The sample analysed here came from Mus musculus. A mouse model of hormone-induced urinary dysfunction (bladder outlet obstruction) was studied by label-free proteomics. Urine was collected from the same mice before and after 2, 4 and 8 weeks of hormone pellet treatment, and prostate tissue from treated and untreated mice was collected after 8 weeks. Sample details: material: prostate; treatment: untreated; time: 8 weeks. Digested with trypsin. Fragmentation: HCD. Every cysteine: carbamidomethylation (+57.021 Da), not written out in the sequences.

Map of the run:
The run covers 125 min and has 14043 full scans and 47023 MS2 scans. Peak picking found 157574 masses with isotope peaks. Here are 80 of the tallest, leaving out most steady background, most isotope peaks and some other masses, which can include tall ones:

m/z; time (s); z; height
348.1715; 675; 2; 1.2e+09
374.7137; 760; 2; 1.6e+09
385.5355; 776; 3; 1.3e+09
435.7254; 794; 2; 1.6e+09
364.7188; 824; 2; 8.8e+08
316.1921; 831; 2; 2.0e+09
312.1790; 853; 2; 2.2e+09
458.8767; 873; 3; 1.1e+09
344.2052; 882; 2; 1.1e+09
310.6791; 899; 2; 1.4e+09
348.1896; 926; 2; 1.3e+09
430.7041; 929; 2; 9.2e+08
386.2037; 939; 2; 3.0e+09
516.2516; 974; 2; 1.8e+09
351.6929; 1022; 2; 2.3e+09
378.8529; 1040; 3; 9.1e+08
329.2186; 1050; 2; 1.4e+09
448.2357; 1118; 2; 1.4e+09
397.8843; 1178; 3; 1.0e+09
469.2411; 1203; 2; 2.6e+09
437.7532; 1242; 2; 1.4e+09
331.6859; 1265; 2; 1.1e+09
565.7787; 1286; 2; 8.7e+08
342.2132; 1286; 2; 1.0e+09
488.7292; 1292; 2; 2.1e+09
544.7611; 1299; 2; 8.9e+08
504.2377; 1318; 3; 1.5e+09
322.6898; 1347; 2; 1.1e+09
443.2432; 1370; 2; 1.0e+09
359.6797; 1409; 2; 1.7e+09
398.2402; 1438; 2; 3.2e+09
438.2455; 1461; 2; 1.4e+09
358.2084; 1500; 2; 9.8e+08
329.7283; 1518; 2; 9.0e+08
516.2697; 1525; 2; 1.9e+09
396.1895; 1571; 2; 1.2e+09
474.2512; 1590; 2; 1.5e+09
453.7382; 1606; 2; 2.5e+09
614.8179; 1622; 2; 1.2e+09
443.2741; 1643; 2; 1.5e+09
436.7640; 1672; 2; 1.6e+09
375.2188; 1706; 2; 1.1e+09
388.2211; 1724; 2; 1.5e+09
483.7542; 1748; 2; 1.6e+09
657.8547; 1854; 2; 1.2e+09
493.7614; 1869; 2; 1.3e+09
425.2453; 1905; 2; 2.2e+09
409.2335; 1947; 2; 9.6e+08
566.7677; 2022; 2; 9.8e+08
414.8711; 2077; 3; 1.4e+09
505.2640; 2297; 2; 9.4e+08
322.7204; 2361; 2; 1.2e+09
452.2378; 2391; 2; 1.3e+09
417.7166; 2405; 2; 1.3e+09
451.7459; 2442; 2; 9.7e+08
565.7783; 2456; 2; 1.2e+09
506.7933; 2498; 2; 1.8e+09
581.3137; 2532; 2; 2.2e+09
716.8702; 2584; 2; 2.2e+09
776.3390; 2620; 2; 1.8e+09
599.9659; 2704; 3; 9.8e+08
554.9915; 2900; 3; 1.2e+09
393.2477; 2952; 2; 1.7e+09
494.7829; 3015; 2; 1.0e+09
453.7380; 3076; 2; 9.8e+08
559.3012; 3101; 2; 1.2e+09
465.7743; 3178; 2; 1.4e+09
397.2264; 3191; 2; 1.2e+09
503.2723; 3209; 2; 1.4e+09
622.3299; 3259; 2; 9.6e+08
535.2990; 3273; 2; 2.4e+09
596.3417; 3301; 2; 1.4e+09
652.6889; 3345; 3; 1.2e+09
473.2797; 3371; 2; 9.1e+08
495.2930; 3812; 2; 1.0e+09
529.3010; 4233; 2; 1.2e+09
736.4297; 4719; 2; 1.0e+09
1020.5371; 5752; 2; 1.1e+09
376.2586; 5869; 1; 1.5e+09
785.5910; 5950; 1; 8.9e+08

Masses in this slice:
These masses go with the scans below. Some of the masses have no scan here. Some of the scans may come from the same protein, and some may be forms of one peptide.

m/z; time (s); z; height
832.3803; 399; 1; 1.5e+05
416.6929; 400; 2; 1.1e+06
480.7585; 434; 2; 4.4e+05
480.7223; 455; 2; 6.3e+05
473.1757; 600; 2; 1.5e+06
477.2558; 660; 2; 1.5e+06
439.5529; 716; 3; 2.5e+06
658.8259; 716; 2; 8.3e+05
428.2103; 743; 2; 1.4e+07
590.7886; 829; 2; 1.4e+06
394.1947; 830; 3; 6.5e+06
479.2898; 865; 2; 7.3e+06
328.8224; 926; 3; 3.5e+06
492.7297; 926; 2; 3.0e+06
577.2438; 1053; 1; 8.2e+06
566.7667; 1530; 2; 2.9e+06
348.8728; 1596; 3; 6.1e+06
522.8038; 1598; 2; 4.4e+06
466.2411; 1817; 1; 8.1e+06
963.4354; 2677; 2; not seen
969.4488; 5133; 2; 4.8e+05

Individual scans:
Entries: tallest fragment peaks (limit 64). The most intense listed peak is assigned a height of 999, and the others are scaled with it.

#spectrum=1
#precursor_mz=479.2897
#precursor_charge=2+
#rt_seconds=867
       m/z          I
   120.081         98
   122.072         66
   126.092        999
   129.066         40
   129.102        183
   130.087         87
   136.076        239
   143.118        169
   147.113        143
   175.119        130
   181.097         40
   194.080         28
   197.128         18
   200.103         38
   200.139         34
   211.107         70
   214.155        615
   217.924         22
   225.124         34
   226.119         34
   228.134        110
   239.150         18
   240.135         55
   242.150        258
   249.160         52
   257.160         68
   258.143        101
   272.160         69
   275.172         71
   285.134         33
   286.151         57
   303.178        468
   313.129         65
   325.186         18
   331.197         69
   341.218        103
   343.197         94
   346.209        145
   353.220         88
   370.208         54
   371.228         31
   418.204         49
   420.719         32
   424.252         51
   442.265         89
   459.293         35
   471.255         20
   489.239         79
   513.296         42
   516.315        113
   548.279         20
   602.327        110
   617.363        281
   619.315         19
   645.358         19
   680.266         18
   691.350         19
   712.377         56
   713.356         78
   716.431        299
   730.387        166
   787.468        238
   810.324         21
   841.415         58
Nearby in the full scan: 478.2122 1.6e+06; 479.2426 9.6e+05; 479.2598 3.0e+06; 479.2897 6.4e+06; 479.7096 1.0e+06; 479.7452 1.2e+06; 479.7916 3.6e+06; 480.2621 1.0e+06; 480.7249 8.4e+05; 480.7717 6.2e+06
First choice: KIAQ(+0.98)AQGLK - low or QIKELQAK - very low
More than one peptide fits the precursor and some of the fragments.
From: Adenosine 5'-monophosphoramidase HINT2 (Hint2, Q9D0S9), if the peptide is right
Fragment matches (best match):
  147.11 y1
  516.32 y5
  645.36 y6
  442.27 b4
  513.30 b5
  257.16 b5 2+
  129.10 y1-H2O
  130.09 y1-NH3
  424.25 b4-H2O

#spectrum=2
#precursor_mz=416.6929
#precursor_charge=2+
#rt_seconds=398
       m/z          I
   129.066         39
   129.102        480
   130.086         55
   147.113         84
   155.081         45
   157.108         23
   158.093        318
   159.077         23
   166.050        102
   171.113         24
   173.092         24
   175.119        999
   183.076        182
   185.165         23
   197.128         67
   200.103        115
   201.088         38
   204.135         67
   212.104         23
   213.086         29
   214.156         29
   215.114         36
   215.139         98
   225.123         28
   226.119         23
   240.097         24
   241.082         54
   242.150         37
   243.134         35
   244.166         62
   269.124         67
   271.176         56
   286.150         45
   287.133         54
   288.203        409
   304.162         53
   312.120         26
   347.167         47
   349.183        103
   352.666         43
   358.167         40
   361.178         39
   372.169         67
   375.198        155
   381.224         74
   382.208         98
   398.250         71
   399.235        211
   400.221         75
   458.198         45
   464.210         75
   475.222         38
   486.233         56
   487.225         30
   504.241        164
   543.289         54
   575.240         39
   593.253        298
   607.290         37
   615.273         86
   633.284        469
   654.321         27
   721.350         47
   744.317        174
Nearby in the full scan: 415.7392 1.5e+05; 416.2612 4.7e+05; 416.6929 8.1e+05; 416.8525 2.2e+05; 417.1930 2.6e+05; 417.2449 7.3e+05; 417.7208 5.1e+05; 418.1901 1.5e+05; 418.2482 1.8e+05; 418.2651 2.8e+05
First choice: AQEEAER - high
From: Plectin (Plec, Q9QXS1) (or a close relative)
Fragment matches:
  175.12 y1
  304.16 y2
  375.20 y3
  504.24 y4
  633.28 y5
  200.10 b2
  157.11 y1-H2O
  158.09 y1-NH3
  286.15 y2-H2O
  287.13 y2-NH3
  486.23 y4-H2O
  615.27 y5-H2O
  744.32 y6-NH3
  372.17 y6-H2O 2+
  183.08 b2-NH3
  312.12 b3-NH3
  173.09 EA-CO internal
  201.09 EA internal

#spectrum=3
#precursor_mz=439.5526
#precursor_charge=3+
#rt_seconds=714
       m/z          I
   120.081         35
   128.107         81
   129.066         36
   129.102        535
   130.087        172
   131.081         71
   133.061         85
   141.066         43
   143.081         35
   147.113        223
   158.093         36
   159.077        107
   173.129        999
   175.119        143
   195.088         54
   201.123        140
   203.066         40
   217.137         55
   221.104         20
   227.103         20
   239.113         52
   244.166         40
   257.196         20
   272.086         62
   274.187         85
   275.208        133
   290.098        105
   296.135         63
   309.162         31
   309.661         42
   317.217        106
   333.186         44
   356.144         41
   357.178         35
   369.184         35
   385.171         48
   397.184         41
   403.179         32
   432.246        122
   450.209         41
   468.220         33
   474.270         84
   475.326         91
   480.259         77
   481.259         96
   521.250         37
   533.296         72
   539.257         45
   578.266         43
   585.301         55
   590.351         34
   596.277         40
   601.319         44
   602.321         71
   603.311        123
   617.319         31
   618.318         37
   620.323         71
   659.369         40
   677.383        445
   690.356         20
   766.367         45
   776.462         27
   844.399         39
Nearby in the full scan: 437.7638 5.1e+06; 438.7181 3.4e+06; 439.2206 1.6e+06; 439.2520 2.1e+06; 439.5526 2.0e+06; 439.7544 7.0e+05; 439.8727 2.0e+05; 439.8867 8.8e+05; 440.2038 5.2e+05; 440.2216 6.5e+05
First choice: TGHTAAGTSTN(+0.98)GIK - high
From: N(4)-(beta-N-acetylglucosaminyl)-L-asparaginase (Aga, Q64191)
Fragment matches:
  147.11 y1
  317.22 y3
  432.25 y4
  533.30 y5
  620.32 y6
  159.08 b2
  296.14 b3
  397.18 b4
  468.22 b5
  539.26 b6
  596.28 b7
  129.10 y1-H2O
  130.09 y1-NH3
  602.32 y6-H2O
  141.07 b2-H2O
  450.21 b5-H2O
  521.25 b6-H2O
  578.27 b7-H2O
  131.08 a2

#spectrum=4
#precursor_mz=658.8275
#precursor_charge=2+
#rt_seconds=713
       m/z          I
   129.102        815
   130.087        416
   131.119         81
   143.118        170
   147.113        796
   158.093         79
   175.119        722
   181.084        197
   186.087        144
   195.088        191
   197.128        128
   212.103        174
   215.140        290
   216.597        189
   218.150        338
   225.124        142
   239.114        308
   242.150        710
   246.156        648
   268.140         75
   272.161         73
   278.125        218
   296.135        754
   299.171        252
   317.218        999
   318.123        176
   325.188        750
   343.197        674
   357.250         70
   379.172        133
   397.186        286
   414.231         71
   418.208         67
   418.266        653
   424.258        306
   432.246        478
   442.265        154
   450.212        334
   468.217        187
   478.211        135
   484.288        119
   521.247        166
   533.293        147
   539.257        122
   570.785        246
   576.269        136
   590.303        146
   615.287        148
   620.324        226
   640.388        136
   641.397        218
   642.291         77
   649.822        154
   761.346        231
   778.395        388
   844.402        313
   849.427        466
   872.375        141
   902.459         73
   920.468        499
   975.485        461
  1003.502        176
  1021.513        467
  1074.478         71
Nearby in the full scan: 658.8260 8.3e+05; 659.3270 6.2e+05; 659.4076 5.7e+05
The same neutral mass as scan 3, at another charge and at about the same time. Recurring here: that scan's b4, b5, b6, y1, y3, y4, y5 and y6.
First choice: TGHTAAGTSTN(+0.98)GIK - high
From: N(4)-(beta-N-acetylglucosaminyl)-L-asparaginase (Aga, Q64191)
Fragment matches:
  147.11 y1
  317.22 y3
  432.25 y4
  533.29 y5
  620.32 y6
  778.40 y8
  849.43 y9
  920.47 y10
  1021.51 y11
  296.14 b3
  397.19 b4
  468.22 b5
  539.26 b6
  129.10 y1-H2O
  130.09 y1-NH3
  902.46 y10-H2O
  1003.50 y11-H2O
  570.79 y12-H2O 2+
  278.13 b3-H2O
  379.17 b4-H2O
  450.21 b5-H2O
  521.25 b6-H2O
  268.14 a3
  649.82 precursor-H2O 2+
  195.09 GH internal
  239.11 HT internal

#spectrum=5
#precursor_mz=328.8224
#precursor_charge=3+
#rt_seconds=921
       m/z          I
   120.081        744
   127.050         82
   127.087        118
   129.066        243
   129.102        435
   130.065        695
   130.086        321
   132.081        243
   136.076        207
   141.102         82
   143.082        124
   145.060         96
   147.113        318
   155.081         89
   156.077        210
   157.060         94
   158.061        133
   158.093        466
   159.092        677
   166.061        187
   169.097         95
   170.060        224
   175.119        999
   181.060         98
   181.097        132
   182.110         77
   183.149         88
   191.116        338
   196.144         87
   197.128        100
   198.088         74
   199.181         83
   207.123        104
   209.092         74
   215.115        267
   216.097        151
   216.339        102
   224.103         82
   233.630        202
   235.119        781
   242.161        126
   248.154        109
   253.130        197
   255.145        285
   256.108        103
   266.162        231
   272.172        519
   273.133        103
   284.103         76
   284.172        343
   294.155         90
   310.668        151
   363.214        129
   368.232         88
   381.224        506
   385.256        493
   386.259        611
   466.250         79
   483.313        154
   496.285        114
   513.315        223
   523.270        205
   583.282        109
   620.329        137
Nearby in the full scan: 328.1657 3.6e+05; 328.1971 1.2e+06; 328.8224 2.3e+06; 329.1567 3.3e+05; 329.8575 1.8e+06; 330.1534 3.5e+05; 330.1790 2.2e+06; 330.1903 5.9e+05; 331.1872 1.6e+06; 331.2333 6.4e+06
First choice: TNWSDPHK - high
From: L-xylulose reductase (Dcxr, Q91X52)
Fragment matches:
  147.11 y1
  284.17 y2
  381.22 y3
  191.12 y3 2+
  583.28 y5
  216.10 b2
  129.10 y1-H2O
  130.09 y1-NH3
  266.16 y2-H2O
  363.21 y3-H2O
  198.09 b2-H2O
  159.09 Imm-W

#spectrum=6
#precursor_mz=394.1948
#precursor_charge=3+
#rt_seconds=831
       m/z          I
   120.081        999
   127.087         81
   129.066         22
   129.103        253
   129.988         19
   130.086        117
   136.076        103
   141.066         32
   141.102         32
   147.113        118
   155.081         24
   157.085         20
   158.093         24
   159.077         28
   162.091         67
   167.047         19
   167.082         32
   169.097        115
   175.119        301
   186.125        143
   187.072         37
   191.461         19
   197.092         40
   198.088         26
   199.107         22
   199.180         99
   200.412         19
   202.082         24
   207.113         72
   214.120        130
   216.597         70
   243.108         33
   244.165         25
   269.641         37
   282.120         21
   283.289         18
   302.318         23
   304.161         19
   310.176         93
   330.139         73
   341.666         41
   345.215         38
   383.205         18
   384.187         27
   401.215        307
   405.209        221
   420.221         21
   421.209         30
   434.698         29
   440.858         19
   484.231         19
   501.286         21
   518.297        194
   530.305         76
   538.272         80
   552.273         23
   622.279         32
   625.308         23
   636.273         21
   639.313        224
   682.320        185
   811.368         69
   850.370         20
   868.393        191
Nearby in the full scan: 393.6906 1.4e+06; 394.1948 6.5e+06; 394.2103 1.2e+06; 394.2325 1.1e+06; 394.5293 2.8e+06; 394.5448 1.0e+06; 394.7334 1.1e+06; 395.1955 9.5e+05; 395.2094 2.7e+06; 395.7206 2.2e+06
First choice: VNVGEGSHPER - high
From: Filamin-C (Flnc, Q8VHX6)
Fragment matches:
  175.12 y1
  304.16 y2
  401.22 y3
  538.27 y4
  269.64 y4 2+
  625.31 y5
  682.32 y6
  341.67 y6 2+
  811.37 y7
  868.39 y8
  434.70 y8 2+
  484.23 y9 2+
  214.12 b2
  158.09 y1-NH3
  383.21 y3-H2O
  384.19 y3-NH3
  850.37 y8-H2O
  197.09 b2-NH3
  186.13 a2
  282.12 GSH internal

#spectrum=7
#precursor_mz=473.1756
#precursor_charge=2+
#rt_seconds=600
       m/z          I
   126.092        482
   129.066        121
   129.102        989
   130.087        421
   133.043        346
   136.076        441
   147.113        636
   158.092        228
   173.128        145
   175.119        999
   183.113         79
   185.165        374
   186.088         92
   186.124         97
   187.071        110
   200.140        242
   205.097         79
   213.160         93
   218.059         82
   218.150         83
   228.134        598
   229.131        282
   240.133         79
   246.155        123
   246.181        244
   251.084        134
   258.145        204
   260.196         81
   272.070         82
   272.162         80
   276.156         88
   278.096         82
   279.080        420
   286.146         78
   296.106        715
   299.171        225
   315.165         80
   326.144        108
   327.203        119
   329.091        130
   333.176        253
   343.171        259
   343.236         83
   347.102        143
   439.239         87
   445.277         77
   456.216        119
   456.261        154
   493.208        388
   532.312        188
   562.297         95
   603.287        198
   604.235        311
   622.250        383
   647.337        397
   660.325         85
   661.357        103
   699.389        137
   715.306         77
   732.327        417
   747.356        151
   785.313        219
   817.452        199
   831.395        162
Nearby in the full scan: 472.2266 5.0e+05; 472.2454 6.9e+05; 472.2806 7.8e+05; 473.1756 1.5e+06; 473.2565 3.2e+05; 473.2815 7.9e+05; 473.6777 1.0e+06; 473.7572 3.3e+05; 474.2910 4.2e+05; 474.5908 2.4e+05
First choice: CYECGEK - high
From: Serine/arginine-rich splicing factor 7 (Srsf7, Q8BL97)
Fragment matches:
  147.11 y1
  276.16 y2
  333.18 y3
  493.21 y4
  622.25 y5
  785.31 y6
  129.10 y1-H2O
  130.09 y1-NH3
  258.15 y2-H2O
  315.17 y3-H2O
  604.24 y5-H2O
  133.04 a1
  296.11 a2
  329.09 ECG-H2O internal
  347.10 ECG internal
  136.08 Imm-Y

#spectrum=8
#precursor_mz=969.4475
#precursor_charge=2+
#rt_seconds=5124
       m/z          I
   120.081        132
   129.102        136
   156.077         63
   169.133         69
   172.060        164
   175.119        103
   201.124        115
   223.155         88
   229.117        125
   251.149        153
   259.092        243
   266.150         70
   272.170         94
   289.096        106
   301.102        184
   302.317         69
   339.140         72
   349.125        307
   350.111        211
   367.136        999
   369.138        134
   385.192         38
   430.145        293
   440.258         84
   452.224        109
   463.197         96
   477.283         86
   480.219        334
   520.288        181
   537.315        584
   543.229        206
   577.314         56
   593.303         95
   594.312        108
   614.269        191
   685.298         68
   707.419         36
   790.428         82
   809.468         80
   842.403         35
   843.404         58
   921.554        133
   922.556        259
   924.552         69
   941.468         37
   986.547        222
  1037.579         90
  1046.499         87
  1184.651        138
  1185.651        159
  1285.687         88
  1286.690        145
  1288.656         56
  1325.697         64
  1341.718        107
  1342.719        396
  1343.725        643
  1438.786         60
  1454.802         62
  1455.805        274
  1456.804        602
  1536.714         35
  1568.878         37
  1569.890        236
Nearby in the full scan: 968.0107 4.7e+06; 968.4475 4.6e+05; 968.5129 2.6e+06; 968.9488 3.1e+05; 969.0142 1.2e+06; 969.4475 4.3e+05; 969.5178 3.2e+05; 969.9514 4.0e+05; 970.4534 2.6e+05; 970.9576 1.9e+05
First choice: CQLLDDLTTSEMDQLR - low
From: Ubiquitin carboxyl-terminal hydrolase 24 (Usp24, B1AY13), if the peptide is right
Fragment matches:
  175.12 y1
  1536.71 y13
  289.10 b2

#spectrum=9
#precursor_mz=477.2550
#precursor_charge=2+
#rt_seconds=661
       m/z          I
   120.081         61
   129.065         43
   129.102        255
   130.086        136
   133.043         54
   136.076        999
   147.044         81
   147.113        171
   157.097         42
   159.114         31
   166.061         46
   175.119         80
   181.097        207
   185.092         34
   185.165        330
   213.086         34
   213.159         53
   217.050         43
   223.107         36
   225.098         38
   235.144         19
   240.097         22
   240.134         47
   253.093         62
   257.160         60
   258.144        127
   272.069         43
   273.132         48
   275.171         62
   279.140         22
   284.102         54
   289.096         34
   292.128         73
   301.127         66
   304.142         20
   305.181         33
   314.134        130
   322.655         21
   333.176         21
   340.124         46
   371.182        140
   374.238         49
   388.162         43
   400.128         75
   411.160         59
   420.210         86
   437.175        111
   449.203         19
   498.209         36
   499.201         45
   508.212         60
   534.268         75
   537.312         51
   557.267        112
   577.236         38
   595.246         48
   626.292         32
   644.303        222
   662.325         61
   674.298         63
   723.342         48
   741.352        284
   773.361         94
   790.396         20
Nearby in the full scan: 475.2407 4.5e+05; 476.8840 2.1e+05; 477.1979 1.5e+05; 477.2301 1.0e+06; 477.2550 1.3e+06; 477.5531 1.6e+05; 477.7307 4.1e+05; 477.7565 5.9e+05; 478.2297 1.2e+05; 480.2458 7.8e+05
First choice: VLPSHDASK - high
From: Filamin-C (Flnc, Q8VHX6)
Fragment matches:
  147.11 y1
  305.18 y3
  420.21 y4
  557.27 y5
  279.14 y5 2+
  644.30 y6
  322.66 y6 2+
  741.35 y7
  371.18 y7 2+
  213.16 b2
  129.10 y1-H2O
  130.09 y1-NH3
  626.29 y6-H2O
  723.34 y7-H2O
  185.17 a2
  340.12 SHD internal
  411.16 SHDA internal
  437.18 PSHD internal
  508.21 PSHDA internal
  595.25 PSHDAS internal

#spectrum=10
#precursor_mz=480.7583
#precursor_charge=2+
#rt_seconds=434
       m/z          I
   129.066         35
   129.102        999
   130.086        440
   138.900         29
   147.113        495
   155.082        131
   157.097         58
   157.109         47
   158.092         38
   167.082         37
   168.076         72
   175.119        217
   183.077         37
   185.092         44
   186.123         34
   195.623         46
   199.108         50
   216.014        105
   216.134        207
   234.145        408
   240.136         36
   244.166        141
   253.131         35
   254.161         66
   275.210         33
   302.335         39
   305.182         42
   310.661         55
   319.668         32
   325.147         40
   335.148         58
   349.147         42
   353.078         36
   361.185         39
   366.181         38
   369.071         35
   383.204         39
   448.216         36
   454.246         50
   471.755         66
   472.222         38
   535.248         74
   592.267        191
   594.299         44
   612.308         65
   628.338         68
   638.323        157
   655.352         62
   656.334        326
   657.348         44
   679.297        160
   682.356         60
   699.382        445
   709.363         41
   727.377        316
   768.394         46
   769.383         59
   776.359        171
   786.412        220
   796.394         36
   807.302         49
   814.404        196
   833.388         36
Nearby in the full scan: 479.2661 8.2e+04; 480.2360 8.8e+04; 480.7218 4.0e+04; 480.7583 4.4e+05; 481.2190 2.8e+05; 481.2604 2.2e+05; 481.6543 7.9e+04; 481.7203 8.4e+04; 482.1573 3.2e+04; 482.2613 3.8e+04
First choice: RPEATTASK - high
From: Alpha-taxilin (Txlna, Q6PAM1)
Fragment matches:
  147.11 y1
  234.15 y2
  305.18 y3
  254.16 b2
  383.20 b3
  454.25 b4
  656.33 b6
  727.38 b7
  814.40 b8
  129.10 y1-H2O
  130.09 y1-NH3
  216.13 y2-H2O
  366.18 b3-NH3
  638.32 b6-H2O
  319.67 b6-H2O 2+
  709.36 b7-H2O
  796.39 b8-H2O
  628.34 a6
  699.38 a7
  786.41 a8
  471.76 precursor-H2O 2+

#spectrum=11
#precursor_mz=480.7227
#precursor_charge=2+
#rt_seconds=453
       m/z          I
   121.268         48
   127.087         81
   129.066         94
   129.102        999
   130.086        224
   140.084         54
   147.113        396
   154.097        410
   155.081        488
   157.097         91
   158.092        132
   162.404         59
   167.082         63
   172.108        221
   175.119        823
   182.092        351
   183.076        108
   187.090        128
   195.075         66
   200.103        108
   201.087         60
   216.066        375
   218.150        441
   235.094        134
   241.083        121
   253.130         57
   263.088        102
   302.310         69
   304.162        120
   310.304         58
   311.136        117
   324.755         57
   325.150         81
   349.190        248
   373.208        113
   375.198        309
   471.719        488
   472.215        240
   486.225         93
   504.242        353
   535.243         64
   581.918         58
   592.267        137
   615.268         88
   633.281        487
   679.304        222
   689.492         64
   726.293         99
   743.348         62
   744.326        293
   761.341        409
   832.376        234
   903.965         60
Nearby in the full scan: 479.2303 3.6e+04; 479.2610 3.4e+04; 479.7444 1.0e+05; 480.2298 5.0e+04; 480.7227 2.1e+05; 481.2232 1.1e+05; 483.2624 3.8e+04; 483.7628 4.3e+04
Against scan 2, the neutral mass is about 128.06 Da heavier. Shared peaks include that scan's y1, y2, y3, y4 and y5.
First choice: QAQEEAER - high
From: Plectin (Plec, Q9QXS1)
Fragment matches:
  175.12 y1
  304.16 y2
  375.20 y3
  504.24 y4
  633.28 y5
  761.34 y6
  832.38 y7
  200.10 b2
  158.09 y1-NH3
  486.23 y4-H2O
  615.27 y5-H2O
  744.33 y6-NH3
  182.09 b2-H2O
  183.08 b2-NH3
  311.14 b3-NH3
  172.11 a2
  471.72 precursor-H2O 2+
  472.22 precursor-NH3 2+
  201.09 EA internal

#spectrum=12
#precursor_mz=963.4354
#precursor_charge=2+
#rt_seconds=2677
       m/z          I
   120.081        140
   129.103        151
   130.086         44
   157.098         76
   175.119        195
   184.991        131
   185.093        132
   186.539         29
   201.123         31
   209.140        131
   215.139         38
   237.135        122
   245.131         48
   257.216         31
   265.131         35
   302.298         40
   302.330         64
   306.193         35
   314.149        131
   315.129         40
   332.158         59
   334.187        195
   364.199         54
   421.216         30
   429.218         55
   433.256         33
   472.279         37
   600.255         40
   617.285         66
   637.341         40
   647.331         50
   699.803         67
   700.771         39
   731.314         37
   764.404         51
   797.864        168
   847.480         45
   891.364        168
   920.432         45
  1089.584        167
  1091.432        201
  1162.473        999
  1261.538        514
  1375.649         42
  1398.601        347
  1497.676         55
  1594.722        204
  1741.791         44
First choice: SPFPVHVAEACNPNACR - fairly high
From: Filamin-C (Flnc, Q8VHX6)
Fragment matches:
  175.12 y1
  617.29 y5
  731.31 y6
  891.36 y7
  1091.43 y9
  1162.47 y10
  1261.54 y11
  1398.60 y12
  699.80 y12 2+
  1497.68 y13
  1594.72 y14
  797.86 y14 2+
  1741.79 y15
  185.09 b2
  332.16 b3
  429.22 b4
  764.40 b7
  600.26 y5-NH3
  314.15 b3-H2O
  647.33 b6-H2O
  157.10 a2
  209.14 VH-CO internal
  237.14 VH internal
  245.13 PF internal
  334.19 PVH internal
  433.26 PVHV internal
  120.08 Imm-F

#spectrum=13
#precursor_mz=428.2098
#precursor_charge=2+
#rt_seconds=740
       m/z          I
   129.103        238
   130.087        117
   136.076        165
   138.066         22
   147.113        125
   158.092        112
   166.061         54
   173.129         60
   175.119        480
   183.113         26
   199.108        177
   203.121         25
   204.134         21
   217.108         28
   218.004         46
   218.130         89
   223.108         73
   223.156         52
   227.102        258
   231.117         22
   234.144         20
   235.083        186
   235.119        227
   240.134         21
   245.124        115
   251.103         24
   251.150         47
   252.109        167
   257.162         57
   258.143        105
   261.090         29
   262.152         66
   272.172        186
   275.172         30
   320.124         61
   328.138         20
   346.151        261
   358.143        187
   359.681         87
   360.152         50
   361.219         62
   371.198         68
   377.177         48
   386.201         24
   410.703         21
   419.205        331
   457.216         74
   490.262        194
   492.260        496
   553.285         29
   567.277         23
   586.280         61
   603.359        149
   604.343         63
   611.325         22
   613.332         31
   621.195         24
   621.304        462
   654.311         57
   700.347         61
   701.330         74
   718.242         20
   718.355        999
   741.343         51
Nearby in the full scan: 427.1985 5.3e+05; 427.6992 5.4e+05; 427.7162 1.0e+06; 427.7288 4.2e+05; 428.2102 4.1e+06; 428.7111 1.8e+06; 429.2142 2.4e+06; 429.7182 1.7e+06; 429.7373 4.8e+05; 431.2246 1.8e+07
First choice: HPEMVSR - high
From: Mast cell carboxypeptidase A (Cpa3, P15089)
Fragment matches:
  175.12 y1
  262.15 y2
  361.22 y3
  492.26 y4
  621.30 y5
  718.36 y6
  359.68 y6 2+
  235.12 b2
  158.09 y1-NH3
  245.12 y2-NH3
  700.35 y6-H2O
  701.33 y6-NH3
  217.11 b2-H2O
  346.15 b3-H2O
  419.21 precursor-H2O 2+
  199.11 PE-CO internal
  203.12 MV-CO internal
  227.10 PE internal
  231.12 MV internal
  261.09 EM internal
  358.14 PEM internal

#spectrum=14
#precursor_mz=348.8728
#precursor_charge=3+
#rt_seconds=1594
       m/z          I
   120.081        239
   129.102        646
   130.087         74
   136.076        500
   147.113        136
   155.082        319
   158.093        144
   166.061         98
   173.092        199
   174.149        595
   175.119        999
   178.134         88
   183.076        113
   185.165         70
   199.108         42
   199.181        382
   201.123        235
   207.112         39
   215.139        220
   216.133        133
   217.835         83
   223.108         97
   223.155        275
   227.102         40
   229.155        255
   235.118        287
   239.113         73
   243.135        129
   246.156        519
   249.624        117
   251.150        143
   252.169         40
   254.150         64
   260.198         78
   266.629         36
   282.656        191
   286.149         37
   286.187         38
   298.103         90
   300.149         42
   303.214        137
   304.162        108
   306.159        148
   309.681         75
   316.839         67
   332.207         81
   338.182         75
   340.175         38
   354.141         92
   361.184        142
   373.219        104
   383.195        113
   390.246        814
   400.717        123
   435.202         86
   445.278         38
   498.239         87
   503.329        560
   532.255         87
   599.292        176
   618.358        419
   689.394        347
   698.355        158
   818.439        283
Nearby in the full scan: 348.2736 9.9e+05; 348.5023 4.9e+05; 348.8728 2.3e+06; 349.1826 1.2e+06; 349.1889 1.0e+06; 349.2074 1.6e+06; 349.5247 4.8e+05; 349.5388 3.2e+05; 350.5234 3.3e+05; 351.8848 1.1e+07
First choice: LIEADISKR - high
From: CDK5 regulatory subunit-associated protein 3 (Cdk5rap3, Q99LM2)
Fragment matches:
  175.12 y1
  303.21 y2
  390.25 y3
  503.33 y4
  252.17 y4 2+
  618.36 y5
  309.68 y5 2+
  689.39 y6
  818.44 y7
  158.09 y1-NH3
  286.19 y2-NH3
  373.22 y3-NH3
  400.72 y7-H2O 2+
  199.18 a2

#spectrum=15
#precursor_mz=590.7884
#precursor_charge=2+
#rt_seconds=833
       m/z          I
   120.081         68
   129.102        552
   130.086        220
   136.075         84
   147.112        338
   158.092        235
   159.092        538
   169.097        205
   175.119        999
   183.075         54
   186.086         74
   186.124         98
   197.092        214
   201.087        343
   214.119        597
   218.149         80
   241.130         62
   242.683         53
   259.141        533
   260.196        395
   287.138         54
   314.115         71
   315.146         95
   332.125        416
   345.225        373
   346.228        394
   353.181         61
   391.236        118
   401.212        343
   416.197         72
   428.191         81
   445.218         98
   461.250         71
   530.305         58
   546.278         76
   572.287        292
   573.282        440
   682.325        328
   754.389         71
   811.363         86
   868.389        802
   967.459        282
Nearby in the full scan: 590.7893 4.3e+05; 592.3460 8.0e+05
The same neutral mass as scan 6, at another charge and at about the same time. The peaks in common include scan 6's b2, y1, y3, y6, y7 and y8.
First choice: VNVGEGSHPER - high
From: Filamin-C (Flnc, Q8VHX6)
Fragment matches:
  175.12 y1
  401.21 y3
  682.33 y6
  811.36 y7
  868.39 y8
  967.46 y9
  214.12 b2
  158.09 y1-NH3
  287.14 y2-NH3
  197.09 b2-NH3
  353.18 b4-NH3
  186.12 a2

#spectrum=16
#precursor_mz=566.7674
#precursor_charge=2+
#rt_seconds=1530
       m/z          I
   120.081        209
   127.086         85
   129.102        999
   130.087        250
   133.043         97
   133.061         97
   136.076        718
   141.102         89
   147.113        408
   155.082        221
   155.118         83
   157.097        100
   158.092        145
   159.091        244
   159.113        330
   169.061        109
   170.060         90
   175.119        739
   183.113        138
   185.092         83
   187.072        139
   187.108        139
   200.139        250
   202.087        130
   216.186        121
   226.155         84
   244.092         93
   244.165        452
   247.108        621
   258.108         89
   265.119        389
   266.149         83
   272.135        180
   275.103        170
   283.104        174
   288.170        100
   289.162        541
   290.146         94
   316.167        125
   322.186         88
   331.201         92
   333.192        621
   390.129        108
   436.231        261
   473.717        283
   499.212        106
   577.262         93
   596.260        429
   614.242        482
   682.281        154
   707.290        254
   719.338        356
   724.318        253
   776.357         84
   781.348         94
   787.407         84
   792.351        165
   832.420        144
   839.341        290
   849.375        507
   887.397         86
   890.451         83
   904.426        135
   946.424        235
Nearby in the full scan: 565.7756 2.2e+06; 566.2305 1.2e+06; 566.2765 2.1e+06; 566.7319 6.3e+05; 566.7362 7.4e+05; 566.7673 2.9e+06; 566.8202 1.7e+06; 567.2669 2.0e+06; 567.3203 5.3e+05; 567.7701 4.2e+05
First choice: VSPGSQEDWK - high
From: Synaptopodin-2 (Synpo2, E9Q1U2)
Fragment matches:
  147.11 y1
  333.19 y2
  577.26 y4
  792.35 y6
  849.38 y7
  946.42 y8
  473.72 y8 2+
  187.11 b2
  129.10 y1-H2O
  130.09 y1-NH3
  316.17 y2-NH3
  266.15 b3-H2O
  159.11 a2
  499.21 PGSQE internal
  614.24 PGSQED internal
  159.09 Imm-W

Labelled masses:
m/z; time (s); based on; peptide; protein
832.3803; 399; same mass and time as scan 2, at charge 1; AQEEAER; Plec (or a close relative)
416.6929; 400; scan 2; AQEEAER; Plec (or a close relative)
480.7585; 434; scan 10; RPEATTASK; Txlna
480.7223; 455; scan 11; QAQEEAER; Plec
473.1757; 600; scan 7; CYECGEK; Srsf7
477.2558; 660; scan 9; VLPSHDASK; Flnc
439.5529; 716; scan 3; TGHTAAGTSTN(+0.98)GIK; Aga
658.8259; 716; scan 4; TGHTAAGTSTN(+0.98)GIK; Aga
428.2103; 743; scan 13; HPEMVSR; Cpa3
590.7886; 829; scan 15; VNVGEGSHPER; Flnc
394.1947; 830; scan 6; VNVGEGSHPER; Flnc
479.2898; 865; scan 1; KIAQ(+0.98)AQGLK (only a guess); Hint2, if the peptide is right
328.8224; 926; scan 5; TNWSDPHK; Dcxr
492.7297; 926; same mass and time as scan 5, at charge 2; TNWSDPHK; Dcxr
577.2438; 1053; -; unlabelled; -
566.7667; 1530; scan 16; VSPGSQEDWK; Synpo2
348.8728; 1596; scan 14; LIEADISKR; Cdk5rap3
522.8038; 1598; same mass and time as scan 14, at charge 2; LIEADISKR; Cdk5rap3
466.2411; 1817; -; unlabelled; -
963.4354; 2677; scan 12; SPFPVHVAEACNPNACR; Flnc
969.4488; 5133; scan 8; CQLLDDLTTSEMDQLR (uncertain); Usp24, if the peptide is right

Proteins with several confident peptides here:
- Scans 2 and 11: 2 peptides of Plectin (Plec, Q9QXS1). These scans cover residues 1636-1643 of its 4691 residues. 1 of the peptides could also come from a close relative.
- Scans 6, 9, 12 and 15: 3 peptides of Filamin-C (Flnc, Q8VHX6). These scans cover residues 463-479, 757-767 and 1534-1542 of its 2726 residues.